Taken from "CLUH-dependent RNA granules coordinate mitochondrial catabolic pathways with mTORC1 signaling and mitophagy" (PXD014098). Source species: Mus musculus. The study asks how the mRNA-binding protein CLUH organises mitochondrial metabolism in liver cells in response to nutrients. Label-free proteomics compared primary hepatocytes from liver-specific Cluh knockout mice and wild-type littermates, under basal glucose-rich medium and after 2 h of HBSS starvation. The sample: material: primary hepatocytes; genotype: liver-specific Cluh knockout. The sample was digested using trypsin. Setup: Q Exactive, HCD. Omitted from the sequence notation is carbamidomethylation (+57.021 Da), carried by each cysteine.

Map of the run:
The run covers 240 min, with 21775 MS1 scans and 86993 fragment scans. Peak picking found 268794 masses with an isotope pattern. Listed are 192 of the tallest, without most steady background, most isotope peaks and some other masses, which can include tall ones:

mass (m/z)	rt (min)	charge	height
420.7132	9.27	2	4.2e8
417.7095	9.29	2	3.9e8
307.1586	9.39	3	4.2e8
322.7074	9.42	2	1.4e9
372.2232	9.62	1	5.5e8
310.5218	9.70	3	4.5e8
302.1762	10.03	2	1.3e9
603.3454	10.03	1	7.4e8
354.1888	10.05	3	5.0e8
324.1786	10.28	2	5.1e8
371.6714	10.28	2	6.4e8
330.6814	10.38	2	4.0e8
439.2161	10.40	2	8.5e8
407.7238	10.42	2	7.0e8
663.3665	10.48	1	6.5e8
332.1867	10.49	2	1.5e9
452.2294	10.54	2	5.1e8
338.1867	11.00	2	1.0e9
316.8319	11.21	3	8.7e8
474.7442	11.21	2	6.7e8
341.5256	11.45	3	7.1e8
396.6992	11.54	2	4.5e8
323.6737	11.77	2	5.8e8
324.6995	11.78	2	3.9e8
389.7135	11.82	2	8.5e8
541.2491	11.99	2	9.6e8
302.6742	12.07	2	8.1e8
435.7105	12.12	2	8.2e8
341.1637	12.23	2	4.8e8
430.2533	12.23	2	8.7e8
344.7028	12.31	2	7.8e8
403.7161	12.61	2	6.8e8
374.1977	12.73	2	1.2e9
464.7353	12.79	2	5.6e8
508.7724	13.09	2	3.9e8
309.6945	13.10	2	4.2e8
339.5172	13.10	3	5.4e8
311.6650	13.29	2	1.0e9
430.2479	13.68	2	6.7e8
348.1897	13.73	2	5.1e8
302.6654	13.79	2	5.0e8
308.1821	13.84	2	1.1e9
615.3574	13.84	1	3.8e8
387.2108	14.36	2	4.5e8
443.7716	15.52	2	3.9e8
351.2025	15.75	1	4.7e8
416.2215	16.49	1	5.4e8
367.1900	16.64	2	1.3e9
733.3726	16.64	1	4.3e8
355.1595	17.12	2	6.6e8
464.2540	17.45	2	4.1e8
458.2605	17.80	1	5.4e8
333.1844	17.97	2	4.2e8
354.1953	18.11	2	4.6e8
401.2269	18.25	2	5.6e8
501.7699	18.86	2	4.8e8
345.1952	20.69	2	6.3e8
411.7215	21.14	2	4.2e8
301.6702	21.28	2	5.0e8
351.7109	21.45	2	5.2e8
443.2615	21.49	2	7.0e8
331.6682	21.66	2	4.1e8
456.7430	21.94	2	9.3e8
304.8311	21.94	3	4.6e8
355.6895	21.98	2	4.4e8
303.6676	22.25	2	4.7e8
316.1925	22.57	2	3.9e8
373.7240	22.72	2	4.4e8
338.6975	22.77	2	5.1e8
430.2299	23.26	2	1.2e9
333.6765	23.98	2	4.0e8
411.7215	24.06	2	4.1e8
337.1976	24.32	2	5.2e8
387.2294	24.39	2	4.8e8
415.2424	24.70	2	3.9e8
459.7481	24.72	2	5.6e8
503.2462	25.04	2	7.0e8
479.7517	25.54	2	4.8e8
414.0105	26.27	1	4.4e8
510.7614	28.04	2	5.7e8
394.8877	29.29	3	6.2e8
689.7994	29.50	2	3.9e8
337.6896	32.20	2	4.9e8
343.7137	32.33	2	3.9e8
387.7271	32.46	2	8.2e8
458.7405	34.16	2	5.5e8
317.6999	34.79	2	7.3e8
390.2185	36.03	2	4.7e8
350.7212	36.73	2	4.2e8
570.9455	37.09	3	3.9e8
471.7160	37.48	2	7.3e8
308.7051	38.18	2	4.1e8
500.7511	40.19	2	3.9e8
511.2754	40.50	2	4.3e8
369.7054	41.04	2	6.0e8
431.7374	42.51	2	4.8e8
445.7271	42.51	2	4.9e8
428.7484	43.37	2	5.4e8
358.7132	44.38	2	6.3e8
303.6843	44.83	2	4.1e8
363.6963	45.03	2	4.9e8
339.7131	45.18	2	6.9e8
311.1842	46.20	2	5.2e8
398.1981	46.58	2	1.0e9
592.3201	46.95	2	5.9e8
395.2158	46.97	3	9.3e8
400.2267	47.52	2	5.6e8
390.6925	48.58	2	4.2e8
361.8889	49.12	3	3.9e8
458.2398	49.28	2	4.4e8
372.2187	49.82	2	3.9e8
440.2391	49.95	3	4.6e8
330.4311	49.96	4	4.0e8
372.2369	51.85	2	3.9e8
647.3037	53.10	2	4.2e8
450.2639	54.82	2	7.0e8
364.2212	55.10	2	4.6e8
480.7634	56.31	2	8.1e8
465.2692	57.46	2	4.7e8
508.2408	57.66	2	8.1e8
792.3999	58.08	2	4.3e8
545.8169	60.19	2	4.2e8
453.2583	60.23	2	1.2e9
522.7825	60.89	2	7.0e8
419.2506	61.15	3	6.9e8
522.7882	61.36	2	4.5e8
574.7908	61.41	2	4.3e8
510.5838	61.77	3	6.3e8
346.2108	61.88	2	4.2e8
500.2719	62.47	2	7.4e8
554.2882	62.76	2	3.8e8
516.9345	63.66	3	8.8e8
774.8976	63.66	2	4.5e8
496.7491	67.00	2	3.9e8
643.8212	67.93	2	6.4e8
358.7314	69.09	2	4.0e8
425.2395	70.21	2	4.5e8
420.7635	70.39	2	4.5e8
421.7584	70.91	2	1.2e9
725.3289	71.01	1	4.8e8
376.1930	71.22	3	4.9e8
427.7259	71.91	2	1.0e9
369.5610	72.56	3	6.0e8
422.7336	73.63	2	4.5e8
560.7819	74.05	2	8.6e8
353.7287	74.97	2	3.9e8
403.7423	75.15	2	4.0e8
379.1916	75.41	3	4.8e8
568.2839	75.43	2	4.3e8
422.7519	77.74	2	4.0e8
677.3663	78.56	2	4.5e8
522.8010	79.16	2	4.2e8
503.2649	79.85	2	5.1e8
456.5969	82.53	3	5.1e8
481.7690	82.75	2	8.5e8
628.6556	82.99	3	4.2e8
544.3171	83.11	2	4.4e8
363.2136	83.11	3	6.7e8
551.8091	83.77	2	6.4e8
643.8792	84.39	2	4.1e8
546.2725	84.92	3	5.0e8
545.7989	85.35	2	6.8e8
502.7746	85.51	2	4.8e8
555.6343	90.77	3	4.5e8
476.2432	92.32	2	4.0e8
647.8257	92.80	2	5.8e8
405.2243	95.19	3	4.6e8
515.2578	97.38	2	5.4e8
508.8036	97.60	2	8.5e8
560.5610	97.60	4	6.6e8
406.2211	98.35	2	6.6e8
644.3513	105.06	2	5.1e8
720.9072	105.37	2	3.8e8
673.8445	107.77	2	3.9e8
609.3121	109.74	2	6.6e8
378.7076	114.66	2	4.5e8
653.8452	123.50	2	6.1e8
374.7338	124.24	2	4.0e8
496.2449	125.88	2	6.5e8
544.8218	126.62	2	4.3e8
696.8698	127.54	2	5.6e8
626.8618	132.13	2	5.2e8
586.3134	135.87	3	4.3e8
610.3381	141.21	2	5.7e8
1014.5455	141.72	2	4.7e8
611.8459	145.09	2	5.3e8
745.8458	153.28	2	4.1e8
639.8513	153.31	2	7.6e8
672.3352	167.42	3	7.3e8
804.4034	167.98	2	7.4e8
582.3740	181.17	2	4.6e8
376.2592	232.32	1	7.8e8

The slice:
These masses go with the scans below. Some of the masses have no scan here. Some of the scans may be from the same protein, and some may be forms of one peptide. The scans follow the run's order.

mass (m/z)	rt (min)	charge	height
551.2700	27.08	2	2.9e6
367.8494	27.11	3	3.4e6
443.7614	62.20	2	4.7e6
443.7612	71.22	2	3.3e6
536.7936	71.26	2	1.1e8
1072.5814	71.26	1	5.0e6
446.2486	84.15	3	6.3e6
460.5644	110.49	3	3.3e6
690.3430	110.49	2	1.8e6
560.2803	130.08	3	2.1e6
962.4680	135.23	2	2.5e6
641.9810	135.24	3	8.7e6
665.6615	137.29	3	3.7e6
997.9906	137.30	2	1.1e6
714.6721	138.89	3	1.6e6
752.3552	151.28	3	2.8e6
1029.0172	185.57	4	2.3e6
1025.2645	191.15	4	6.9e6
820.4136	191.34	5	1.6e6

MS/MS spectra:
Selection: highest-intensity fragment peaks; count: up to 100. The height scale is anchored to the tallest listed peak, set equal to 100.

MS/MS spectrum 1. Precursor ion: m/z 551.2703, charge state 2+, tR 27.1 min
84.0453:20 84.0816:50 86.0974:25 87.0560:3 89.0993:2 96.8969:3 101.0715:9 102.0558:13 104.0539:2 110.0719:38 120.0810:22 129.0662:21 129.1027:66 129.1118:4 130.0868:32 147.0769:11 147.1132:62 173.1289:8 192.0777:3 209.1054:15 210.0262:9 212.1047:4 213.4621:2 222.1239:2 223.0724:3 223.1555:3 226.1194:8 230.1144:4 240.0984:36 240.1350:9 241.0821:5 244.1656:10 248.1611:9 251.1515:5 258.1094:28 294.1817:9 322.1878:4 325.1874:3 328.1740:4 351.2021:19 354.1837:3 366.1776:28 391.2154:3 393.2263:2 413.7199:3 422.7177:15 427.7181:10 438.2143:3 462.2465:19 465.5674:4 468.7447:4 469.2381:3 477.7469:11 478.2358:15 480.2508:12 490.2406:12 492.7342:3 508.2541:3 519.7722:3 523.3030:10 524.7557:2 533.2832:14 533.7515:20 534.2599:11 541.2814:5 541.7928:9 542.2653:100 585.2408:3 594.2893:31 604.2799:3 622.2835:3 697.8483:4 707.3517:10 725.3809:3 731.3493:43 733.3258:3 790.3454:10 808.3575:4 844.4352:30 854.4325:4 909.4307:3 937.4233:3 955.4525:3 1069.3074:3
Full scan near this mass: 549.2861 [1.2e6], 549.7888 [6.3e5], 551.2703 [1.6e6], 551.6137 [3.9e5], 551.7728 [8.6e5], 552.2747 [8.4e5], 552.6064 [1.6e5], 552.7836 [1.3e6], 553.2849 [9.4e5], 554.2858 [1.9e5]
Assignments: 84.05 imm(E-H2O), 84.08 imm(K-NH3), 86.10 imm(L/I), 87.06 imm(N), 101.07 imm(Q), 102.06 a(1), 110.07 imm(H), 120.08 imm(F), 129.10 y(1)-H2O, 130.09 y(1)-NH3, 147.11 y(1), 223.16 internal LH-CO, 230.11 a(2), 240.10 b(2)-H2O, 241.08 b(2)-NH3, 251.15 internal LH, 258.11 b(2), 294.18 y(2), 351.20 y(3), 366.18 y(6)²⁺, 413.72 y(7)-H2O²⁺, 422.72 y(7)²⁺, 477.75 y(8)-H2O²⁺, 478.24 y(8)-NH3²⁺, 480.25 y(4), 490.24 b(4)-H2O, 508.25 b(4), 542.27 p-H2O²⁺, 594.29 y(5), 604.28 b(5)-H2O, 622.28 b(5), 731.35 y(6), 733.33 b(6)-H2O, 790.35 b(7)-H2O, 808.36 b(7), 844.44 y(7), 937.42 b(8)-H2O, 955.45 y(8)-NH3
What it could be:
- EQLHNEGFK: very high
Source protein: Carbamoyl-phosphate synthase [ammonia], mitochondrial (Cps1, Q8C196)

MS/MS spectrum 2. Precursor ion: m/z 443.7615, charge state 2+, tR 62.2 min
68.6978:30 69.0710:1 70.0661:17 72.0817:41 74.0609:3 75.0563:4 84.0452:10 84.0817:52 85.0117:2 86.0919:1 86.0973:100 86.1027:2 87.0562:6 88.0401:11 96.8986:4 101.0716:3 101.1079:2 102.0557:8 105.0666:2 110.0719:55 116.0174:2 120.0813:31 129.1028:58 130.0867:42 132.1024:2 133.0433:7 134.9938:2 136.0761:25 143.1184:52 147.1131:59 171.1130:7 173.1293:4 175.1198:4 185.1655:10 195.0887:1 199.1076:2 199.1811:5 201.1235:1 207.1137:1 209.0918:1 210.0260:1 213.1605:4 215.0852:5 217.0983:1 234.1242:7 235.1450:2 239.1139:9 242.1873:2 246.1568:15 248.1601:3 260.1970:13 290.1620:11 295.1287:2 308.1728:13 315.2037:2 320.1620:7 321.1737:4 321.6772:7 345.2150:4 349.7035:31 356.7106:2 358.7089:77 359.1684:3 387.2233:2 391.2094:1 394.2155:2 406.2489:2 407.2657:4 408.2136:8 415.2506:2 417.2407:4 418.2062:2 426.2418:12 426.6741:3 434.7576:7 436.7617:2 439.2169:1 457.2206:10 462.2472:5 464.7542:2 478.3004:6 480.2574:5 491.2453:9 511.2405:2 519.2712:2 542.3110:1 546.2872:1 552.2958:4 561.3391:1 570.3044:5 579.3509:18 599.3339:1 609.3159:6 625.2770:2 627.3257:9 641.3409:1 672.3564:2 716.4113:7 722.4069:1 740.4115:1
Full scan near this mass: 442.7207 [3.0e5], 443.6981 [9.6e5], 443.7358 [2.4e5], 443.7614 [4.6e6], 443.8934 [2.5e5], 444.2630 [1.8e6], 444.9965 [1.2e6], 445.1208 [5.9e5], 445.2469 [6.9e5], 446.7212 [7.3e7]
Assignments: 74.06 imm(T), 84.08 imm(K-NH3), 86.10 imm(L/I), 101.11 imm(K), 110.07 imm(H), 120.08 imm(F), 129.10 y(1)-H2O, 130.09 y(1)-NH3, 143.12 a(2), 147.11 y(1), 171.11 b(2), 239.11 internal HT, 242.19 y(2)-H2O, 260.20 y(2), 290.16 b(3)-H2O, 308.17 b(3), 320.16 internal TAF, 349.70 y(6)-H2O²⁺, 358.71 y(6)²⁺, 391.21 b(4)-H2O, 406.25 y(7)-H2O²⁺, 407.27 y(3), 415.25 y(7)²⁺, 434.76 p-H2O²⁺, 457.22 internal HTAF, 462.25 b(5)-H2O, 478.30 y(4), 480.26 b(5), 561.34 y(5)-H2O, 579.35 y(5), 599.33 a(6), 609.32 b(6)-H2O, 627.33 b(6), 716.41 y(6), 740.41 b(7)
What it could be:
- GIHTAFLK: very high
Source protein: Carbamoyl-phosphate synthase [ammonia], mitochondrial (Cps1, Q8C196)

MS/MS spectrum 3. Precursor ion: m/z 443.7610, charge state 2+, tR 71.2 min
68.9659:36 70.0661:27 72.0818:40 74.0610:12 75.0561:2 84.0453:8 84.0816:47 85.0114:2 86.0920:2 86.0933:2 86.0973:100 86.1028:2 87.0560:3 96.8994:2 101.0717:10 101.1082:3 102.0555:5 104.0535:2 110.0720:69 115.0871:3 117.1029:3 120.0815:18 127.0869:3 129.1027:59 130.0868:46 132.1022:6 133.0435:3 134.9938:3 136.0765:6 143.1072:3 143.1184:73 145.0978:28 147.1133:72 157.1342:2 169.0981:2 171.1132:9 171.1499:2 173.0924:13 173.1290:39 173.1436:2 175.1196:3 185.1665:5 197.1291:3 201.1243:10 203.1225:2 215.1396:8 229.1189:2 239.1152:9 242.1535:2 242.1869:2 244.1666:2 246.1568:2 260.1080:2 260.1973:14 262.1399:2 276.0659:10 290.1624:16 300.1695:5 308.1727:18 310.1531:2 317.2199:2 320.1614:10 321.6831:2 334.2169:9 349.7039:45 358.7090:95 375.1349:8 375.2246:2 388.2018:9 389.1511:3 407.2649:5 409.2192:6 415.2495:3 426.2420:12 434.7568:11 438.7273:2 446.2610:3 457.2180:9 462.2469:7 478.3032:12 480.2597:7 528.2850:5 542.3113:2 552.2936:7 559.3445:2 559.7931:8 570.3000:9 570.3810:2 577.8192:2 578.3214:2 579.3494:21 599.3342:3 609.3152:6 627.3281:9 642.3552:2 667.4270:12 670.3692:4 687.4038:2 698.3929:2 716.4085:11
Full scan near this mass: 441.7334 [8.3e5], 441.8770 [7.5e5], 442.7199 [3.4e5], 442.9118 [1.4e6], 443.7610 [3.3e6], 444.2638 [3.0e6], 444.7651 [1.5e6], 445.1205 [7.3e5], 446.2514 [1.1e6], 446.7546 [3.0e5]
Same precursor as scan 2, but 9 min later. Recurring here: that scan's y(1), y(2), y(3), y(4), y(5), y(6), y(6)²⁺ and y(7)²⁺.
Assignments: 74.06 imm(T), 84.08 imm(K-NH3), 86.10 imm(L/I), 101.11 imm(K), 110.07 imm(H), 120.08 imm(F), 129.10 y(1)-H2O, 130.09 y(1)-NH3, 143.12 a(2), 145.10 internal TA-CO, 147.11 y(1), 171.11 b(2), 173.09 internal TA, 239.12 internal HT, 242.19 y(2)-H2O, 260.20 y(2), 290.16 b(3)-H2O, 308.17 b(3), 310.15 internal HTA, 320.16 internal TAF, 349.70 y(6)-H2O²⁺, 358.71 y(6)²⁺, 407.26 y(3), 409.22 b(4), 415.25 y(7)²⁺, 434.76 p-H2O²⁺, 457.22 internal HTAF, 462.25 b(5)-H2O, 478.30 y(4), 480.26 b(5), 579.35 y(5), 599.33 a(6), 609.32 b(6)-H2O, 627.33 b(6), 698.39 y(6)-H2O, 716.41 y(6)
What it could be:
- GIHTAFLK: very high
Source protein: Carbamoyl-phosphate synthase [ammonia], mitochondrial (Cps1, Q8C196)

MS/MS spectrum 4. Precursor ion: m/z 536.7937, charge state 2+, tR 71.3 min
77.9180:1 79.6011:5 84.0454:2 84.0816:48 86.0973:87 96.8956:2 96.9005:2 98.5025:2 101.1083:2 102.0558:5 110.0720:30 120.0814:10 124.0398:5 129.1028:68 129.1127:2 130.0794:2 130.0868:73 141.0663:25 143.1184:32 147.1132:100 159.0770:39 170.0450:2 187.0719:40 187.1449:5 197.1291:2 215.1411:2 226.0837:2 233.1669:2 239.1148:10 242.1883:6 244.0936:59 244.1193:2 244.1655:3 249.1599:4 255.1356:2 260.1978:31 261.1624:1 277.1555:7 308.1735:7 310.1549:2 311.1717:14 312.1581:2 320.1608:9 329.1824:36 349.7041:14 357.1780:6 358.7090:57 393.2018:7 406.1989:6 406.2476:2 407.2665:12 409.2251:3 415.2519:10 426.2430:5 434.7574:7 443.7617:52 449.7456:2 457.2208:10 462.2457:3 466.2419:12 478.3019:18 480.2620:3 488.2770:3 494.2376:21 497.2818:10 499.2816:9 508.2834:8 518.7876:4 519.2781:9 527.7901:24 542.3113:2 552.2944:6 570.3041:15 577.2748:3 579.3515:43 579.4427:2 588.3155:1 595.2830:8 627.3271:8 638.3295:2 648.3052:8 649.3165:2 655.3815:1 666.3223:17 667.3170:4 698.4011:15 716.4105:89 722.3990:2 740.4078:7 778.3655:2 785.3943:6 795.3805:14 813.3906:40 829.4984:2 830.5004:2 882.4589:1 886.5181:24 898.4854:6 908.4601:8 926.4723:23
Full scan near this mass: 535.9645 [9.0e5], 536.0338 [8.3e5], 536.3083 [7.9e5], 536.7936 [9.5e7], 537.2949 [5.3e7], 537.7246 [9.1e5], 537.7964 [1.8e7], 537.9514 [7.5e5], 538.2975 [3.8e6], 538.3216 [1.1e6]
Relative to scan 2, this peptide measures about 186.06 Da heavier. Recurring here: that scan's y(1), y(2), y(3), y(4), y(5), y(6), y(6)²⁺ and y(7)²⁺. Shifted by that mass: scan 2's b(2) to 357.18 (b(4) here), b(3) to 494.24 (b(5) here), b(5) to 666.32 (b(7) here), b(6) to 813.39 (b(8) here), b(7) to 926.47 (b(9) here).
Assignments: 84.05 imm(E-H2O), 84.08 imm(K-NH3), 86.10 imm(L/I), 101.11 imm(K), 102.06 imm(E), 110.07 imm(H), 120.08 imm(F), 129.10 y(1)-H2O, 130.09 y(1)-NH3, 147.11 y(1), 159.08 a(2), 187.07 b(2), 226.08 b(3)-H2O, 233.17 internal FL-CO, 239.11 internal HT, 242.19 y(2)-H2O, 244.09 b(3), 260.20 y(2), 261.16 internal FL, 308.17 internal GIH, 320.16 internal TAF, 329.18 a(4), 349.70 y(6)-H2O²⁺, 357.18 b(4), 358.71 y(6)²⁺, 406.25 y(7)-H2O²⁺, 407.27 y(3), 415.25 y(7)²⁺, 434.76 y(8)-H2O²⁺, 443.76 y(8)²⁺, 457.22 internal HTAF, 466.24 a(5), 478.30 y(4), 494.24 b(5), 499.28 y(9)-H2O²⁺, 508.28 y(9)²⁺, 527.79 p-H2O²⁺, 577.27 b(6)-H2O, 579.35 y(5), 595.28 b(6), 638.33 a(7), 648.31 b(7)-H2O, 666.32 b(7), 698.40 y(6)-H2O, 716.41 y(6), 785.39 a(8), 795.38 b(8)-H2O, 813.39 b(8), 829.50 y(7), 886.52 y(8), 898.49 a(9), 908.46 b(9)-H2O, 926.47 b(9)
What it could be:
- GEGIHTAFLK: very high
Source protein: Carbamoyl-phosphate synthase [ammonia], mitochondrial (Cps1, Q8C196)

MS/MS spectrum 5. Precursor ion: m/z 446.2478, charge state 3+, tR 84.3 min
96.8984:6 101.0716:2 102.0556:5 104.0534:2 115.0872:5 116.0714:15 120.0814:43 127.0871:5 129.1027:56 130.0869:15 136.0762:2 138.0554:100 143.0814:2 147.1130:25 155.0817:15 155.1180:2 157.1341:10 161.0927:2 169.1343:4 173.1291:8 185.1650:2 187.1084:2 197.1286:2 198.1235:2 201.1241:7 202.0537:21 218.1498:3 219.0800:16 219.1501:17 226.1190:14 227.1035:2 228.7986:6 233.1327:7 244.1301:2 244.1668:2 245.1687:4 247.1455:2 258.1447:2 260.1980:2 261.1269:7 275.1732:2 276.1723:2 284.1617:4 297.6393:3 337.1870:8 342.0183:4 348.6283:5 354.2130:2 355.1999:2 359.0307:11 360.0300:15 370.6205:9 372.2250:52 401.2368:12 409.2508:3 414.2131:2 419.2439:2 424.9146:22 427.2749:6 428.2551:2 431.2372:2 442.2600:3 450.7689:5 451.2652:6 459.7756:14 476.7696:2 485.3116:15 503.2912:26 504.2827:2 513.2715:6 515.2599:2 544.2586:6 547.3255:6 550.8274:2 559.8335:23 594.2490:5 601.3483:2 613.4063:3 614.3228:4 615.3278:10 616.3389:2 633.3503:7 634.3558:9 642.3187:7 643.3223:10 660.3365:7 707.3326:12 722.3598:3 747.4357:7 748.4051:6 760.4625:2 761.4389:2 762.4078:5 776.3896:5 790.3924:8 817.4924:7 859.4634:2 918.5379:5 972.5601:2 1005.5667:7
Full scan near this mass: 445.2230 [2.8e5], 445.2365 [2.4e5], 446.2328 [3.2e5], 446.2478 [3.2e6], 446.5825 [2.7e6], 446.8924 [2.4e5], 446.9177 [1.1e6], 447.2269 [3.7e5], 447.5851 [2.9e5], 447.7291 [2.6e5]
Assignments: 101.07 imm(Q), 104.05 imm(M), 120.08 imm(F), 129.10 y(1)-H2O, 130.09 y(1)-NH3, 147.11 y(1), 155.08 b(2)-CH4SO, 219.08 b(2), 258.14 y(2)-NH3, 275.17 y(2), 354.21 y(3)-H2O, 355.20 y(3)-NH3, 372.23 y(3), 409.25 y(7)²⁺, 424.91 p-CH4SO³⁺, 450.77 y(8)-H2O²⁺, 451.27 y(8)-NH3²⁺, 459.78 y(8)²⁺, 485.31 y(4), 503.29 y(9)²⁺, 513.27 b(6)-CH4SO, 550.83 y(10)-H2O²⁺, 559.83 y(10)²⁺, 601.35 y(11)-CH4SO²⁺, 613.41 y(5), 633.35 y(11)²⁺, 660.34 b(7)-CH4SO, 760.46 y(6), 817.49 y(7), 918.54 y(8), 1005.57 y(9)
What it could be:
- AM(+15.99)LSTGFKIPQK: very high
Source protein: Carbamoyl-phosphate synthase [ammonia], mitochondrial (Cps1, Q8C196)

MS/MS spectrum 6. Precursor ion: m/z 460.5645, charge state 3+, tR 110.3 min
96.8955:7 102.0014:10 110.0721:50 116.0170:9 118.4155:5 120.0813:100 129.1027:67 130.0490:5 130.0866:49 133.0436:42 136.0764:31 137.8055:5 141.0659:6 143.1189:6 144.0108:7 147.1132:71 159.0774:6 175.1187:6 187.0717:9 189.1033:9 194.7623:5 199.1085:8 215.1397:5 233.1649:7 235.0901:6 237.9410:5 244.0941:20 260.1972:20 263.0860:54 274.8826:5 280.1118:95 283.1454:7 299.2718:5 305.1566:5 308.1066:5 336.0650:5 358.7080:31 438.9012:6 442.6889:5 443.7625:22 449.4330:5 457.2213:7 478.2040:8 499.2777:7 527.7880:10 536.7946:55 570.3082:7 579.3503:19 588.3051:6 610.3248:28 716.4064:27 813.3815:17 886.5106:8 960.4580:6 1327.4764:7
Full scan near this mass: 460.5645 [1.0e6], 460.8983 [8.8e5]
Compared with scan 4, the neutral mass is about 307.10 Da heavier. The peaks in common include that scan's y(1), y(2), y(5), y(6), y(6)²⁺, y(8) and y(8)²⁺.
Assignments: 110.07 imm(H), 120.08 imm(F), 129.10 y(1)-H2O, 130.09 y(1)-NH3, 133.04 a(1), 147.11 y(1), 159.08 internal GE-CO, 187.07 internal GE, 244.09 internal GEG, 260.20 y(2), 280.11 a(2), 308.11 b(2), 358.71 y(6)²⁺, 442.69 b(8)-H2O²⁺, 443.76 y(8)²⁺, 457.22 internal HTAF, 478.20 b(9)-H2O²⁺, 499.28 y(9)-H2O²⁺, 527.79 y(10)-H2O²⁺, 536.79 y(10)²⁺, 579.35 y(5), 610.32 y(11)²⁺, 716.41 y(6), 886.51 y(8)
What it could be:
- CFGEGIHTAFLK: very high
Source protein: Carbamoyl-phosphate synthase [ammonia], mitochondrial (Cps1, Q8C196)

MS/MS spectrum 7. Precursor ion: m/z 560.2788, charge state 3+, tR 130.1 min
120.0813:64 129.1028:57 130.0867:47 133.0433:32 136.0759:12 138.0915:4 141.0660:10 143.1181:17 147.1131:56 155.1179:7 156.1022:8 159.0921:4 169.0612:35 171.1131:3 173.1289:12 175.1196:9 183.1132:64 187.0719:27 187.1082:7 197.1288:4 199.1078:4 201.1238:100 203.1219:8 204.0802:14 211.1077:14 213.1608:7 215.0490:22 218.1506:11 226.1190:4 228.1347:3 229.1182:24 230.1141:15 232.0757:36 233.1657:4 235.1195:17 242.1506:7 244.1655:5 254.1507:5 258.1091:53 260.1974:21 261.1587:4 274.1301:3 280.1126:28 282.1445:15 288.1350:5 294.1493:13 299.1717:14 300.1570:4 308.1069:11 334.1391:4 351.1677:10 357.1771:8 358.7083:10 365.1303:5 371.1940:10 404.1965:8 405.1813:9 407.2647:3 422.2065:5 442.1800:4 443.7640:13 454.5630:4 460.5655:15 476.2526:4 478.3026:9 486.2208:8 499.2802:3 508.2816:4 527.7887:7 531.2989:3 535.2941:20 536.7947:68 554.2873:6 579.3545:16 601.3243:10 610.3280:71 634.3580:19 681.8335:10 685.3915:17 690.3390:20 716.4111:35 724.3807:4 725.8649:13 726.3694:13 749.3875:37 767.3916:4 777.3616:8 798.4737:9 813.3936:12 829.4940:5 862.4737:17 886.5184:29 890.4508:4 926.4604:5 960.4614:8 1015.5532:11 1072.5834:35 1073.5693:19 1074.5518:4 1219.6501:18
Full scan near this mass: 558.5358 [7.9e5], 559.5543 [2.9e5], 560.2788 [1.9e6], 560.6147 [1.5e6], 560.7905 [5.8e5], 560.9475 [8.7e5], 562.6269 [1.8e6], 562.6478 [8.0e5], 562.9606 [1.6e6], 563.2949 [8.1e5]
Compared with scan 6, this peptide measures about 299.14 Da heavier. Recurring here: scan 6's y(2), y(5), y(6), y(6)²⁺, y(8), y(8)²⁺, y(10)²⁺ and y(11)²⁺.
Assignments: 120.08 imm(F), 129.10 y(1)-H2O, 130.09 y(1)-NH3, 133.04 imm(C(cam)), 143.12 internal VA-CO, 147.11 y(1), 169.06 internal GE-H2O, 171.11 internal VA, 187.07 internal GE, 201.12 a(2), 204.08 internal AC-CO, 211.11 b(2)-H2O, 229.12 b(2), 232.08 internal AC, 233.17 internal FL-CO, 260.20 y(2), 261.16 internal FL, 280.11 internal CF-CO, 282.14 b(3)-H2O, 300.16 b(3), 308.11 internal CF, 334.14 internal FGE, 357.18 internal GEGI, 358.71 y(6)²⁺, 365.13 internal CFG, 407.26 y(3), 442.18 b(4)-H2O, 443.76 y(8)²⁺, 460.57 y(12)³⁺, 478.30 y(4), 499.28 y(9)-H2O²⁺, 508.28 y(9)²⁺, 527.79 y(10)-H2O²⁺, 536.79 y(10)²⁺, 579.35 y(5), 601.32 y(11)-H2O²⁺, 610.33 y(11)²⁺, 681.83 y(12)-NH3²⁺, 690.34 y(12)²⁺, 716.41 y(6), 725.86 y(13)²⁺, 726.37 y(13)²⁺ M+1, 829.49 y(7), 886.52 y(8), 1015.55 y(9), 1072.58 y(10), 1219.65 y(11)
What it could be:
- EVACFGEGIHTAFLK: very high
Source protein: Carbamoyl-phosphate synthase [ammonia], mitochondrial (Cps1, Q8C196)

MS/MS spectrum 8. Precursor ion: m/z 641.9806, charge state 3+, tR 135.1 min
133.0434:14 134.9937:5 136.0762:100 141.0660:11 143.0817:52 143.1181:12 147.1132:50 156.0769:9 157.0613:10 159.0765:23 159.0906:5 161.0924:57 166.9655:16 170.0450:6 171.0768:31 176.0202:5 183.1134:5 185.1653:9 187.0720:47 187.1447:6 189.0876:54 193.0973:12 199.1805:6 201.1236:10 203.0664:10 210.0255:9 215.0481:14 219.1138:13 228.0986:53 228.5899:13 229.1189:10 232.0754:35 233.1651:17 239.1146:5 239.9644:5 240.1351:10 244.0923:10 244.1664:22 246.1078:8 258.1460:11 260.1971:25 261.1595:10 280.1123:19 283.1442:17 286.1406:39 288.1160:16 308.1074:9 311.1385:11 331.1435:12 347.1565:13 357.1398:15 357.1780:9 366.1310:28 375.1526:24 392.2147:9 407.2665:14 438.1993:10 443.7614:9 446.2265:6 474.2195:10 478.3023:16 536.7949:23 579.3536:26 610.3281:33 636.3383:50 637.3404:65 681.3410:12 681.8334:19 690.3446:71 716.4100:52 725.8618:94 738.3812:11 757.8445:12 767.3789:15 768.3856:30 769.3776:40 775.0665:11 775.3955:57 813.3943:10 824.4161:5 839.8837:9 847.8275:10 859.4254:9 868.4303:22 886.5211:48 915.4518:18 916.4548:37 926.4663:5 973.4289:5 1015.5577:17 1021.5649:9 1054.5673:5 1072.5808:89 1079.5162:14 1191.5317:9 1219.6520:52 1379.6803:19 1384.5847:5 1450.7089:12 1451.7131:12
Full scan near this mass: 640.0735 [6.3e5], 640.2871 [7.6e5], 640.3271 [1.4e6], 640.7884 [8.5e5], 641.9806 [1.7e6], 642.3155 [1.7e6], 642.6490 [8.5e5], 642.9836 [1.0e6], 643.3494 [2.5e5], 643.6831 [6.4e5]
Against scan 7, the neutral mass is about 245.11 Da heavier. Shared peaks include scan 7's y(8)²⁺, y(9), y(10), y(10)²⁺, y(11), y(11)²⁺, y(12)²⁺ and y(13)²⁺. Shifted by that mass: that scan's b(2) to 474.22 (b(5) here).
Assignments: 133.04 imm(C(cam)), 141.07 internal TG-H2O, 147.11 y(1), 159.08 internal TG, 161.09 a(2), 171.08 b(2)-H2O, 187.07 internal GE, 189.09 b(2), 201.12 internal EV-CO, 219.11 internal AF, 228.10 b(3)-H2O, 229.12 internal EV, 232.08 internal AC, 233.17 internal FL-CO, 239.11 internal HT, 244.09 internal GEG, 246.11 b(3), 260.20 y(2), 261.16 internal FL, 280.11 internal CF-CO, 286.14 internal GEV, 308.11 internal CF, 331.14 internal VAC, 347.16 a(4), 357.14 b(4)-H2O, 357.18 internal GEVA, 375.15 b(4), 407.27 y(3), 443.76 y(8)²⁺, 446.23 a(5), 474.22 b(5), 478.30 y(4), 536.79 y(10)²⁺, 579.35 y(5), 610.33 y(11)²⁺, 681.34 y(12)-H2O²⁺, 681.83 y(12)-NH3²⁺, 690.34 y(12)²⁺, 716.41 y(6), 725.86 y(13)²⁺, 775.40 y(14)²⁺, 859.43 y(16)-H2O²⁺, 868.43 y(16)²⁺, 886.52 y(8), 1015.56 y(9), 1054.57 y(10)-H2O, 1072.58 y(10), 1219.65 y(11), 1379.68 y(12), 1450.71 y(13), 1451.71 y(13) M+1
What it could be:
- STGEVACFGEGIHTAFLK: very high
Source protein: Carbamoyl-phosphate synthase [ammonia], mitochondrial (Cps1, Q8C196)

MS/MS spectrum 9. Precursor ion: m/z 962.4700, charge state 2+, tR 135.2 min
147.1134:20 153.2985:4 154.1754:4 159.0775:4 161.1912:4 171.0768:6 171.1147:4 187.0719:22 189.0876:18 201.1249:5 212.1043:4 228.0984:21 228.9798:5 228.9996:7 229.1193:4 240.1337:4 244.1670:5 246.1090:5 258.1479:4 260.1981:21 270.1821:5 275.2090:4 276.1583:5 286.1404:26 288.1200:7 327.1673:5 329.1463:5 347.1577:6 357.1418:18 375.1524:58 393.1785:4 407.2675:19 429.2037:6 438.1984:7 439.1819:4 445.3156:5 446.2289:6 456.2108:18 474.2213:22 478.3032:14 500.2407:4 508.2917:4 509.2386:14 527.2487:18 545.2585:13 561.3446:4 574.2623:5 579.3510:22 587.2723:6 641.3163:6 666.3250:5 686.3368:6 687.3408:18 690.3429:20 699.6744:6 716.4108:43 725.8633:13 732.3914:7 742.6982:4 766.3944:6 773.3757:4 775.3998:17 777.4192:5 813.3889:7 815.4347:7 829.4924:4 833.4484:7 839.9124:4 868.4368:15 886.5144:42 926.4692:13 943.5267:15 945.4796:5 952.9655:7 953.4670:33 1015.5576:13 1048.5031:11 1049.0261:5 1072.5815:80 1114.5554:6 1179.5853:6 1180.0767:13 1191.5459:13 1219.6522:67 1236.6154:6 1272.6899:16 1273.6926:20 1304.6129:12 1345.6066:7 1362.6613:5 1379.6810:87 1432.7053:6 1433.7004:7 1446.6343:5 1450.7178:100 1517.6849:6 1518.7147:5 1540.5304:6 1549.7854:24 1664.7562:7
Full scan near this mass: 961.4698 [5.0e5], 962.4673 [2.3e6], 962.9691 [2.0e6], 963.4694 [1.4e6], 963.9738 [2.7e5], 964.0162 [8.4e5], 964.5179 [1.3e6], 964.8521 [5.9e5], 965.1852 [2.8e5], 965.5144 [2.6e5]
Same neutral mass as scan 8, at another charge and at about the same time. Recurring here: scan 8's y(10), y(11), y(12), y(12)²⁺, y(13), y(13)²⁺, y(14)²⁺ and y(16)²⁺.
Assignments: 147.11 y(1), 159.08 internal TG, 171.08 b(2)-H2O, 171.11 internal VA, 187.07 internal GE, 189.09 b(2), 201.12 internal EV-CO, 228.10 b(3)-H2O, 229.12 internal EV, 246.11 b(3), 260.20 y(2), 286.14 internal GEV, 288.12 internal TGE, 347.16 a(4), 357.14 b(4)-H2O, 375.15 b(4), 407.27 y(3), 446.23 a(5), 456.21 b(5)-H2O, 474.22 b(5), 478.30 y(4), 527.25 b(6)-H2O, 545.26 b(6), 561.34 y(5)-H2O, 579.35 y(5), 690.34 y(12)²⁺, 716.41 y(6), 725.86 y(13)²⁺, 766.39 y(14)-H2O²⁺, 775.40 y(14)²⁺, 829.49 y(7), 839.91 y(15)²⁺, 868.44 y(16)²⁺, 886.51 y(8), 953.47 p-H2O²⁺, 1015.56 y(9), 1072.58 y(10), 1219.65 y(11), 1362.66 y(12)-NH3, 1379.68 y(12), 1432.71 y(13)-H2O, 1433.70 y(13)-NH3, 1446.63 b(14), 1450.72 y(13), 1517.68 b(15), 1549.79 y(14), 1664.76 b(16)
What it could be:
- STGEVACFGEGIHTAFLK: very high
Source protein: Carbamoyl-phosphate synthase [ammonia], mitochondrial (Cps1, Q8C196)

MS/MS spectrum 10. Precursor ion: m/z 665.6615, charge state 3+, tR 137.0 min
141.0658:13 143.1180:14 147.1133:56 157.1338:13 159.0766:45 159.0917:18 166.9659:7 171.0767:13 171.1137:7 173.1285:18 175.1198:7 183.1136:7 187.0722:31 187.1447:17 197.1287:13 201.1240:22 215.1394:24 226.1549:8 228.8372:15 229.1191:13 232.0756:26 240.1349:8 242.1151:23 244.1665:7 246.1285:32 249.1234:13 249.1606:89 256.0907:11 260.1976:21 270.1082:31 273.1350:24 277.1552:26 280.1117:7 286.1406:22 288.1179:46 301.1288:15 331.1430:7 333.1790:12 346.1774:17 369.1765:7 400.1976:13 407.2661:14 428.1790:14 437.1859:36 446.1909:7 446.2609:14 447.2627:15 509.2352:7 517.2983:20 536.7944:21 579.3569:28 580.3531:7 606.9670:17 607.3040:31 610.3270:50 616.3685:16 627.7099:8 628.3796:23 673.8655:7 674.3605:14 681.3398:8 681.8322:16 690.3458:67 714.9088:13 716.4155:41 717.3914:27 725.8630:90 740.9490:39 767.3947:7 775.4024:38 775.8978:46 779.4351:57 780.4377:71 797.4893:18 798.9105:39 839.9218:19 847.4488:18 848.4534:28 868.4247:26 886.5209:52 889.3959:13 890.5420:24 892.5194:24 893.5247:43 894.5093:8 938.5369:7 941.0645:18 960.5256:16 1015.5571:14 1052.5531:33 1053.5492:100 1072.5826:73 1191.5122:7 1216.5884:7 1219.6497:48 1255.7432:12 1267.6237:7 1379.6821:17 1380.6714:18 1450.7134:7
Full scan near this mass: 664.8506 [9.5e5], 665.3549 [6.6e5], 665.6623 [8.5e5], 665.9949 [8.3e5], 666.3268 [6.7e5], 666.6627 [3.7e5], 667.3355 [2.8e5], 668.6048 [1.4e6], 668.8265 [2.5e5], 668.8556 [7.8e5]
Relative to scan 9, the neutral mass is about 71.04 Da heavier. The peaks in common include that scan's y(11), y(12), y(12)²⁺, y(13), y(13)²⁺, y(14)²⁺, y(15)²⁺ and y(16)²⁺. Shifted by that mass: scan 9's b(4) to 446.19 (b(5) here).
Assignments: 141.07 b(2)-H2O, 147.11 y(1), 159.08 b(2), 242.12 b(3)-H2O, 260.20 y(2), 270.11 internal TGE-H2O, 286.14 internal GEV, 288.12 internal TGE, 331.14 internal VAC, 407.27 y(3), 428.18 b(5)-H2O, 446.19 b(5), 536.79 y(10)²⁺, 579.36 y(5), 610.33 y(11)²⁺, 681.34 y(12)-H2O²⁺, 681.83 y(12)-NH3²⁺, 690.35 y(12)²⁺, 716.42 y(6), 725.86 y(13)²⁺, 775.40 y(14)²⁺, 775.90 y(14)²⁺ M+1, 839.92 y(15)²⁺, 868.42 y(16)²⁺, 886.52 y(8), 1015.56 y(9), 1072.58 y(10), 1219.65 y(11), 1379.68 y(12), 1450.71 y(13)
What it could be:
- ASTGEVACFGEGIHTAFLK: very high
Source protein: Carbamoyl-phosphate synthase [ammonia], mitochondrial (Cps1, Q8C196)

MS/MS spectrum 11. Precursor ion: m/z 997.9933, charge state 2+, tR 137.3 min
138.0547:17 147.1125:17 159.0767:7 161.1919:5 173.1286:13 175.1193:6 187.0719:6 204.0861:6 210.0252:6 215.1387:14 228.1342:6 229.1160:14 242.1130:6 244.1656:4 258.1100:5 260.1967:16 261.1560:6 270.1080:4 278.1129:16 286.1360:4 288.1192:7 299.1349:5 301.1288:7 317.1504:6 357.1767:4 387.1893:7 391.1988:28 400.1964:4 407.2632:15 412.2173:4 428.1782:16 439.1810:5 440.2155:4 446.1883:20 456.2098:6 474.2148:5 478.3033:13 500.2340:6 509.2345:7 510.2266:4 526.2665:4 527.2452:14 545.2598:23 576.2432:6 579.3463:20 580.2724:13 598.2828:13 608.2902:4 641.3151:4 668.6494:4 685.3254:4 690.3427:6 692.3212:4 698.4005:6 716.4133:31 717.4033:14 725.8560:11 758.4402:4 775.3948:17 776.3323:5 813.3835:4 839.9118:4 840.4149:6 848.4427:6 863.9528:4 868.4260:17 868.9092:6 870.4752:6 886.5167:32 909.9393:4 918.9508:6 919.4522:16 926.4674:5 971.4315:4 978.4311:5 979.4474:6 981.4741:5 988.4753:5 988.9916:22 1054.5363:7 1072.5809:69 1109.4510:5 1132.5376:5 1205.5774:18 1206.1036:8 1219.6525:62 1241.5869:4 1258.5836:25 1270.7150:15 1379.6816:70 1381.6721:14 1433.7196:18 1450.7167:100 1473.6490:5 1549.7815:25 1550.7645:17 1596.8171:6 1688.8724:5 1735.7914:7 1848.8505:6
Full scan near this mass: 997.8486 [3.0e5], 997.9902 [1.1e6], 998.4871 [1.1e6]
The same neutral mass as scan 10, in a different charge state and at about the same time. Recurring here: scan 10's y(11), y(12), y(12)²⁺, y(13), y(13)²⁺, y(14)²⁺, y(15)²⁺ and y(16)²⁺.
Assignments: 147.11 y(1), 159.08 b(2), 187.07 internal GE, 242.11 b(3)-H2O, 260.20 y(2), 270.11 internal TGE-H2O, 288.12 internal TGE, 299.13 b(4)-H2O, 317.15 b(4), 357.18 internal GEVA, 387.19 internal TGEV, 407.26 y(3), 428.18 b(5)-H2O, 446.19 b(5), 478.30 y(4), 527.25 b(6)-H2O, 545.26 b(6), 579.35 y(5), 598.28 b(7)-H2O, 690.34 y(12)²⁺, 698.40 y(6)-H2O, 716.41 y(6), 725.86 y(13)²⁺, 775.39 y(14)²⁺, 776.33 b(8), 839.91 y(15)²⁺, 840.41 y(15)²⁺ M+1, 868.43 y(16)²⁺, 886.52 y(8), 909.94 y(17)-H2O²⁺, 918.95 y(17)²⁺, 988.99 p-H2O²⁺, 1072.58 y(10), 1109.45 b(11), 1219.65 y(11), 1379.68 y(12), 1450.72 y(13), 1549.78 y(14), 1735.79 b(17), 1848.85 b(18)
What it could be:
- ASTGEVACFGEGIHTAFLK: high
Source protein: Carbamoyl-phosphate synthase [ammonia], mitochondrial (Cps1, Q8C196)

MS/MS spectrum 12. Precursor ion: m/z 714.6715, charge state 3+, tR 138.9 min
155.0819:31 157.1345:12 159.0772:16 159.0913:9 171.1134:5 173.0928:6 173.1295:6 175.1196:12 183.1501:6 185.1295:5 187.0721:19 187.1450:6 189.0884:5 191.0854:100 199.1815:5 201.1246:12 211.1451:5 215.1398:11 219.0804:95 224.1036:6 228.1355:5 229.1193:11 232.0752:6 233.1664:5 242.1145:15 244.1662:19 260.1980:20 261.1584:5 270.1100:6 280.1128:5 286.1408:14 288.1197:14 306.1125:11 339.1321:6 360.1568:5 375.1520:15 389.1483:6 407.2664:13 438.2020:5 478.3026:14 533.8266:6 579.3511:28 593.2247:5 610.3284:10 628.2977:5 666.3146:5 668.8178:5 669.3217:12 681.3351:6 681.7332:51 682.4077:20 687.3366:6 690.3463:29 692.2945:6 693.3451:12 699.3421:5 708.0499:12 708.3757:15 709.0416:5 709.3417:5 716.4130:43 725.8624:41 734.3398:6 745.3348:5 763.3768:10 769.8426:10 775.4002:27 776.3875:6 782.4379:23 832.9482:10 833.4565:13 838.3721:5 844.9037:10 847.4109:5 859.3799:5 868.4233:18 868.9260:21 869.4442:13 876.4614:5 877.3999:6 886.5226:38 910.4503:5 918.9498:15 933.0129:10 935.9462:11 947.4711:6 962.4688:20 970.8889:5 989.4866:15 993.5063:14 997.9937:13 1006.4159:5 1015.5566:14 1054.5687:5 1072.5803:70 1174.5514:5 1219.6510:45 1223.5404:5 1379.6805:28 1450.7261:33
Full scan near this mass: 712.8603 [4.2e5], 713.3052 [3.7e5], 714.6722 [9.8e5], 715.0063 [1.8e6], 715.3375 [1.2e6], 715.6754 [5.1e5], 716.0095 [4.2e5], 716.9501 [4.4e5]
Against scan 11, the neutral mass is about 147.02 Da heavier. The peaks in common include scan 11's y(11), y(12), y(12)²⁺, y(13), y(13)²⁺, y(14)²⁺, y(16)²⁺ and y(17)²⁺. Moved by the same mass: that scan's b(6) to 692.29 (b(7) here).
Assignments: 155.08 b(2)-CH4SO, 159.08 internal AS, 171.11 internal VA, 173.09 internal TA, 187.07 internal GE, 189.09 internal ST, 191.09 a(2), 201.12 internal EV-CO, 219.08 b(2), 229.12 internal EV, 232.08 internal AC, 233.17 internal FL-CO, 242.11 b(3)-CH4SO, 260.20 y(2), 261.16 internal FL, 270.11 internal TGE-H2O, 286.14 internal GEV, 288.12 internal TGE, 306.11 b(3), 375.15 internal STGE, 389.15 b(4)-H2O, 407.27 y(3), 478.30 y(4), 579.35 y(5), 593.22 b(6), 610.33 y(11)²⁺, 628.30 b(7)-CH4SO, 681.34 y(12)-H2O²⁺, 690.35 y(12)²⁺, 692.29 b(7), 693.35 p-CH4SO³⁺, 716.41 y(6), 725.86 y(13)²⁺, 775.40 y(14)²⁺, 859.38 b(17)-H2O²⁺, 868.42 y(16)²⁺, 868.93 y(16)²⁺ M+1, 886.52 y(8), 918.95 y(17)²⁺, 962.47 y(18)²⁺, 997.99 y(19)²⁺, 1015.56 y(9), 1054.57 y(10)-H2O, 1072.58 y(10), 1219.65 y(11), 1379.68 y(12), 1450.73 y(13)
What it could be:
- M(+15.99)ASTGEVACFGEGIHTAFLK: very high
Source protein: Carbamoyl-phosphate synthase [ammonia], mitochondrial (Cps1, Q8C196)

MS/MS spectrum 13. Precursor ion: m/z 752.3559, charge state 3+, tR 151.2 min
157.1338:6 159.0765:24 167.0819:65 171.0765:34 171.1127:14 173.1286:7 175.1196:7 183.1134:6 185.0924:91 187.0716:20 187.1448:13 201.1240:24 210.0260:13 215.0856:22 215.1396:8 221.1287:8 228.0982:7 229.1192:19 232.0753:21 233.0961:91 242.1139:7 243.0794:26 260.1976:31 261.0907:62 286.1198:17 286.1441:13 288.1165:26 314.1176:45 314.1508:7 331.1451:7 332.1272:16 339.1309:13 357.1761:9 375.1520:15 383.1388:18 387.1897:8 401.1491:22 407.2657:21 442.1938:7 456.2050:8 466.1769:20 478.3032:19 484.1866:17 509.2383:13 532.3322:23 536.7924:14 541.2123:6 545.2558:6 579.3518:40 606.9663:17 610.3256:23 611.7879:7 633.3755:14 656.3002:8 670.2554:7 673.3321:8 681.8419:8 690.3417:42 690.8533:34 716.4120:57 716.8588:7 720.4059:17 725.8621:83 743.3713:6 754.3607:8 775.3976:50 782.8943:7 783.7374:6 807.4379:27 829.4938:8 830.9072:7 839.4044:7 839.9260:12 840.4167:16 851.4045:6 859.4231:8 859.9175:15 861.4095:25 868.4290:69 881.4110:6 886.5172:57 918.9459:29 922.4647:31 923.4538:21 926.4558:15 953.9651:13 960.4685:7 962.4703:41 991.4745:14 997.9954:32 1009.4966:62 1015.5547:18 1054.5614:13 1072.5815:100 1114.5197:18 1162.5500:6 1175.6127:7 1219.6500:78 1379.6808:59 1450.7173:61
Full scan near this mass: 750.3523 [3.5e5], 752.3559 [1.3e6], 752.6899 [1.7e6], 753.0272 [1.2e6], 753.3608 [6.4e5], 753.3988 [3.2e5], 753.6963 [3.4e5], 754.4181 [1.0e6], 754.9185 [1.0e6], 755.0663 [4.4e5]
Compared with scan 11, this peptide measures about 260.07 Da heavier. The peaks in common include scan 11's y(12), y(12)²⁺, y(13), y(13)²⁺, y(14)²⁺, y(15)²⁺, y(16)²⁺ and y(17)²⁺.
Assignments: 159.08 internal AS, 171.11 internal VA, 187.07 internal GE, 201.12 internal EV-CO, 229.12 internal EV, 232.08 internal AC, 233.10 a(2), 243.08 b(2)-H2O, 260.20 y(2), 261.09 b(2), 314.12 b(3)-H2O, 331.15 internal VAC, 332.13 b(3), 357.18 internal GEVA, 375.15 internal STGE, 387.19 internal TGEV, 401.15 b(4)-H2O, 407.27 y(3), 478.30 y(4), 536.79 y(10)²⁺, 579.35 y(5), 610.33 y(11)²⁺, 690.34 y(12)²⁺, 716.41 y(6), 716.86 y(13)-H2O²⁺, 725.86 y(13)²⁺, 775.40 y(14)²⁺, 829.49 y(7), 830.91 y(15)-H2O²⁺, 839.93 y(15)²⁺, 859.42 y(16)-H2O²⁺, 859.92 y(16)-NH3²⁺, 868.43 y(16)²⁺, 886.52 y(8), 918.95 y(17)²⁺, 962.47 y(18)²⁺, 998.00 y(19)²⁺, 1015.55 y(9), 1054.56 y(10)-H2O, 1072.58 y(10), 1219.65 y(11), 1379.68 y(12), 1450.72 y(13)
What it could be:
- EMASTGEVACFGEGIHTAFLK: very high
Source protein: Carbamoyl-phosphate synthase [ammonia], mitochondrial (Cps1, Q8C196)

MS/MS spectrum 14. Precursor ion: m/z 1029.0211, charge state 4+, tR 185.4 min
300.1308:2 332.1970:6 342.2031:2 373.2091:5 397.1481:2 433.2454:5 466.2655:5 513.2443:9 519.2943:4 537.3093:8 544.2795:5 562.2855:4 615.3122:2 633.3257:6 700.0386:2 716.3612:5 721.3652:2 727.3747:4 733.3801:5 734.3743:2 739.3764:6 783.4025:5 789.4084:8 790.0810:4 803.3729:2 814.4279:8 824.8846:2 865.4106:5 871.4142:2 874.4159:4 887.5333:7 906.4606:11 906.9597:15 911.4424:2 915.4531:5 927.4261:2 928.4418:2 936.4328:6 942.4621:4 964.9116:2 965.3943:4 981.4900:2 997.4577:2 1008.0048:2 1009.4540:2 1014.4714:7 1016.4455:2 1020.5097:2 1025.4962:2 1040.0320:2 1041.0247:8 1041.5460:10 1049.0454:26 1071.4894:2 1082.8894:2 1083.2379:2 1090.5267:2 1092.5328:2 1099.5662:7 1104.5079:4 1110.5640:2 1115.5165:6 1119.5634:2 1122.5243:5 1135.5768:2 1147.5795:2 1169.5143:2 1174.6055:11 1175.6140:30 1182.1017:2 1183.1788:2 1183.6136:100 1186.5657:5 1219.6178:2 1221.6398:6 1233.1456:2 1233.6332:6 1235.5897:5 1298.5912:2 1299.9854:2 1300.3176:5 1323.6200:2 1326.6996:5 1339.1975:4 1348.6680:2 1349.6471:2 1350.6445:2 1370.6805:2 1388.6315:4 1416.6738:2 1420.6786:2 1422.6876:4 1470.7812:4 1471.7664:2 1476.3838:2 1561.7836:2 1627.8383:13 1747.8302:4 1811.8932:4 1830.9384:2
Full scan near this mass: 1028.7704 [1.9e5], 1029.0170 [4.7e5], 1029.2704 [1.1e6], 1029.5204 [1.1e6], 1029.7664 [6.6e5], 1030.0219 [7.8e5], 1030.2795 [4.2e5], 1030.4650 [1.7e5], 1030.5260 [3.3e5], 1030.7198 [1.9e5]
Assignments: 300.13 internal NAN, 332.20 b(3), 433.25 b(4), 466.27 internal PATPV, 544.28 b(5)-H2O, 562.29 b(5), 615.31 b(6)-H2O, 633.33 b(6), 716.36 b(7)-H2O, 733.38 y(20)³⁺, 734.37 b(7), 789.41 y(22)³⁺, 814.43 y(15)²⁺, 887.53 y(8), 906.46 y(16)-H2O²⁺, 906.96 y(16)-NH3²⁺, 915.45 y(16)²⁺, 936.43 b(9), 942.46 y(17)-NH3²⁺, 1040.03 y(19)-H2O²⁺, 1049.05 y(19)²⁺, 1099.57 y(20)²⁺, 1104.51 b(10)-H2O, 1122.52 b(10), 1174.61 y(22)-H2O²⁺, 1183.61 y(22)²⁺, 1233.15 y(23)²⁺, 1235.59 b(11), 1349.65 b(12), 1350.64 b(12) M+1, 1420.68 b(13), 1627.84 y(15), 1747.83 b(16), 1811.89 y(16)-H2O
What it could be:
- LFATEATSDWLNANNVPATPVAW(+15.99)PSQEGQNPSLSSIRK: low
Source protein: Carbamoyl-phosphate synthase [ammonia], mitochondrial (Cps1, Q8C196), if the peptide is right

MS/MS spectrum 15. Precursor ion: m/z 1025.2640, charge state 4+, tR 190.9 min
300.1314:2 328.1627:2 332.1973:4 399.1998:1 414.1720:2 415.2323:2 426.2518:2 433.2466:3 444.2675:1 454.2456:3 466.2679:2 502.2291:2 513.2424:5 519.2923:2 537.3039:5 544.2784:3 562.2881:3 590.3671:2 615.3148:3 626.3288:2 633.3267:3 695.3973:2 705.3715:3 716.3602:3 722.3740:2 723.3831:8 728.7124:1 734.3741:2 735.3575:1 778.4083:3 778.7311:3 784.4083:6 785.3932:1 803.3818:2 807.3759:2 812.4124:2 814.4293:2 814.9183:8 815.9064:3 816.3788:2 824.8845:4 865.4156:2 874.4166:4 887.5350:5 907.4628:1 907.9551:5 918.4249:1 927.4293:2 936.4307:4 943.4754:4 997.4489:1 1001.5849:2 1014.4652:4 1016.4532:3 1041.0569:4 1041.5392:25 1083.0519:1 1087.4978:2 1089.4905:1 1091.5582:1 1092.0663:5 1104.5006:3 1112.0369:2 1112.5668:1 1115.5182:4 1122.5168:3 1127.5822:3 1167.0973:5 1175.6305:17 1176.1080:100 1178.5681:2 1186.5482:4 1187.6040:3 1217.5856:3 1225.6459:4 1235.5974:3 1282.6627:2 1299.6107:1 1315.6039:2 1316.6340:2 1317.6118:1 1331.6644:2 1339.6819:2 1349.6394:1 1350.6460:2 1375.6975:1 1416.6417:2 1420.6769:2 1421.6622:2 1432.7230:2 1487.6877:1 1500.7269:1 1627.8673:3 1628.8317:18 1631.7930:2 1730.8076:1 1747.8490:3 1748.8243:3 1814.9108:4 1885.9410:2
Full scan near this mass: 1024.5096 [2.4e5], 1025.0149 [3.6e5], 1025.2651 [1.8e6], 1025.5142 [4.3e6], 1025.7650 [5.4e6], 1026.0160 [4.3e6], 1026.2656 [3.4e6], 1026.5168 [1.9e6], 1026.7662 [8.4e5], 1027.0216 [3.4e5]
Assignments: 300.13 internal NAN, 328.16 internal NNV, 332.20 b(3), 399.20 internal ANNV, 414.17 internal NANN, 415.23 b(4)-H2O, 433.25 b(4), 444.27 y(8)²⁺, 454.25 internal PVAW, 466.27 internal PATPV, 502.23 internal SDWL, 537.30 internal PATPVA, 544.28 b(5)-H2O, 562.29 b(5), 590.37 y(5), 615.31 b(6)-H2O, 633.33 b(6), 716.36 b(7)-H2O, 734.37 b(7), 784.41 y(22)³⁺, 814.92 y(15)²⁺, 887.54 y(8), 907.96 y(16)²⁺, 918.42 b(9)-H2O, 936.43 b(9), 943.48 y(17)²⁺, 1001.58 y(9), 1041.54 y(19)²⁺, 1083.05 y(20)-H2O²⁺, 1092.07 y(20)²⁺, 1104.50 b(10)-H2O, 1122.52 b(10), 1127.58 y(21)²⁺, 1167.10 y(22)-H2O²⁺, 1176.11 y(22)²⁺, 1217.59 b(11)-H2O, 1225.65 y(23)²⁺, 1235.60 b(11), 1282.66 y(24)²⁺, 1339.68 y(25)²⁺, 1349.64 b(12), 1350.65 b(12) M+1, 1420.68 b(13), 1628.83 y(15), 1730.81 b(16)-NH3, 1747.85 b(16), 1814.91 y(16), 1885.94 y(17)
What it could be:
- LFATEATSDWLNANNVPATPVAWPSQEGQ(+0.98)NPSLSSIRK: low
- LFATEATSDWLNANNVPATPVAWPSQ(+0.98)EGQNPSLSSIRK: low
- LFATEATSDWLNANNVPATPVAWPSQEGQN(+0.98)PSLSSIRK: very low
The doubt is over which residue is modified.
Source protein: Carbamoyl-phosphate synthase [ammonia], mitochondrial (Cps1, Q8C196)

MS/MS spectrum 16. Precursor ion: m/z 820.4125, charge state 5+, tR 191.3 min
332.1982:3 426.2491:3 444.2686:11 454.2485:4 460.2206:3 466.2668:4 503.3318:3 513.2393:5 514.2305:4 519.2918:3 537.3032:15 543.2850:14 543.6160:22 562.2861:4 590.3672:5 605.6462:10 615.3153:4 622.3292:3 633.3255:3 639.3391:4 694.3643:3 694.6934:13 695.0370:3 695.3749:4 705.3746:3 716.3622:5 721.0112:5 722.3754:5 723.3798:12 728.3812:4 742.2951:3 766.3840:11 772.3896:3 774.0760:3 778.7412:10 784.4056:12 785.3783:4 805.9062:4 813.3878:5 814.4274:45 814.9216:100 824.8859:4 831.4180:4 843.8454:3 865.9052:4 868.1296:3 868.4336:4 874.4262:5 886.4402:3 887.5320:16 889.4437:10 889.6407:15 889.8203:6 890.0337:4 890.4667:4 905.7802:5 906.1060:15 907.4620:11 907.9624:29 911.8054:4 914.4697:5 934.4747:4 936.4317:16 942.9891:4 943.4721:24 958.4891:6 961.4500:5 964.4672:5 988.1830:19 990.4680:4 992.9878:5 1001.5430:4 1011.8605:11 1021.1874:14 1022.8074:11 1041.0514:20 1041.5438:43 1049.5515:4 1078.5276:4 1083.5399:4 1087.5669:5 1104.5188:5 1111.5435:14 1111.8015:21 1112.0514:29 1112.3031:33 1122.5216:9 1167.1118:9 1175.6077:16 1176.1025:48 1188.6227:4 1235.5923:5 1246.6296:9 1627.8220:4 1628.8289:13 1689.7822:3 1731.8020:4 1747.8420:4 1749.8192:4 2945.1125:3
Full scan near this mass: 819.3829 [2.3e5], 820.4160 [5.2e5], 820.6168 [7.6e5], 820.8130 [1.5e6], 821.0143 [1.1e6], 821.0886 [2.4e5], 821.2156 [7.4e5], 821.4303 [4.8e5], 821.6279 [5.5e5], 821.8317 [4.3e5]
Assignments: 332.20 b(3), 444.27 y(8)²⁺, 454.25 internal PVAW, 466.27 internal PATPV, 503.33 y(4), 537.30 internal PATPVA, 543.62 y(15)³⁺, 562.29 b(5), 590.37 y(5), 605.65 y(16)³⁺, 615.32 b(6)-H2O, 633.33 b(6), 694.69 y(19)³⁺, 716.36 b(7)-H2O, 728.38 y(20)³⁺, 766.38 y(14)²⁺, 784.41 y(22)³⁺, 805.91 y(15)-H2O²⁺, 814.92 y(15)²⁺, 887.53 y(8), 907.96 y(16)²⁺, 934.47 y(17)-H2O²⁺, 936.43 b(9), 943.47 y(17)²⁺, 1041.54 y(19)²⁺, 1083.54 y(20)-NH3²⁺, 1104.52 b(10)-H2O, 1122.52 b(10), 1167.11 y(22)-H2O²⁺, 1176.10 y(22)²⁺, 1235.59 b(11), 1628.83 y(15), 1747.84 b(16)
What it could be:
- LFATEATSDWLNANNVPATPVAWPSQEGQN(+0.98)PSLSSIRK: very low
- LFATEATSDWLNANNVPATPVAWPSQEGQ(+0.98)NPSLSSIRK: very low
- LFATEATSDWLNANNVPATPVAWPSQ(+0.98)EGQNPSLSSIRK: very low
The doubt is over which residue is modified.
Source protein: Carbamoyl-phosphate synthase [ammonia], mitochondrial (Cps1, Q8C196)

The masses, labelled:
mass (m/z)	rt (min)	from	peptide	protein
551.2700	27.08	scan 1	EQLHNEGFK	Cps1
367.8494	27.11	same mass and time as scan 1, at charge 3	EQLHNEGFK	Cps1
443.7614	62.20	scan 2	GIHTAFLK	Cps1
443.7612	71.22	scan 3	GIHTAFLK	Cps1
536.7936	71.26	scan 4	GEGIHTAFLK	Cps1
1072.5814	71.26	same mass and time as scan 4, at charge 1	GEGIHTAFLK	Cps1
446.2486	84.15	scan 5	AM(+15.99)LSTGFKIPQK	Cps1
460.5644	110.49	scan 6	CFGEGIHTAFLK	Cps1
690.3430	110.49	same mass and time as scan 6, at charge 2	CFGEGIHTAFLK	Cps1
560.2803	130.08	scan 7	EVACFGEGIHTAFLK	Cps1
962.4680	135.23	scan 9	STGEVACFGEGIHTAFLK	Cps1
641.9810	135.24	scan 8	STGEVACFGEGIHTAFLK	Cps1
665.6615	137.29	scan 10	ASTGEVACFGEGIHTAFLK	Cps1
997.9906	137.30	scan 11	ASTGEVACFGEGIHTAFLK	Cps1
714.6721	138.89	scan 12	M(+15.99)ASTGEVACFGEGIHTAFLK	Cps1
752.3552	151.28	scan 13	EMASTGEVACFGEGIHTAFLK	Cps1
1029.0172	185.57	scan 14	LFATEATSDWLNANNVPATPVAW(+15.99)PSQEGQNPSLSSIRK (only a guess)	Cps1, if the peptide is right
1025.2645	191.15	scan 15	LFATEATSDWLNANNVPATPVAWPSQEGQ(+0.98)NPSLSSIRK (site uncertain)	Cps1
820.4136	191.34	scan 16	LFATEATSDWLNANNVPATPVAWPSQEGQN(+0.98)PSLSSIRK (site uncertain)	Cps1

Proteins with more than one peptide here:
- Scans 1, 2, 3, 4, 5, 6, 7, 8, 9, 10, 11, 12, 13, 15 and 16: 11 peptides of Carbamoyl-phosphate synthase [ammonia], mitochondrial (Cps1, Q8C196). These scans cover residues 1328-1360 and 1379-1425 of its 1500 residues. Scan 14 may belong here too.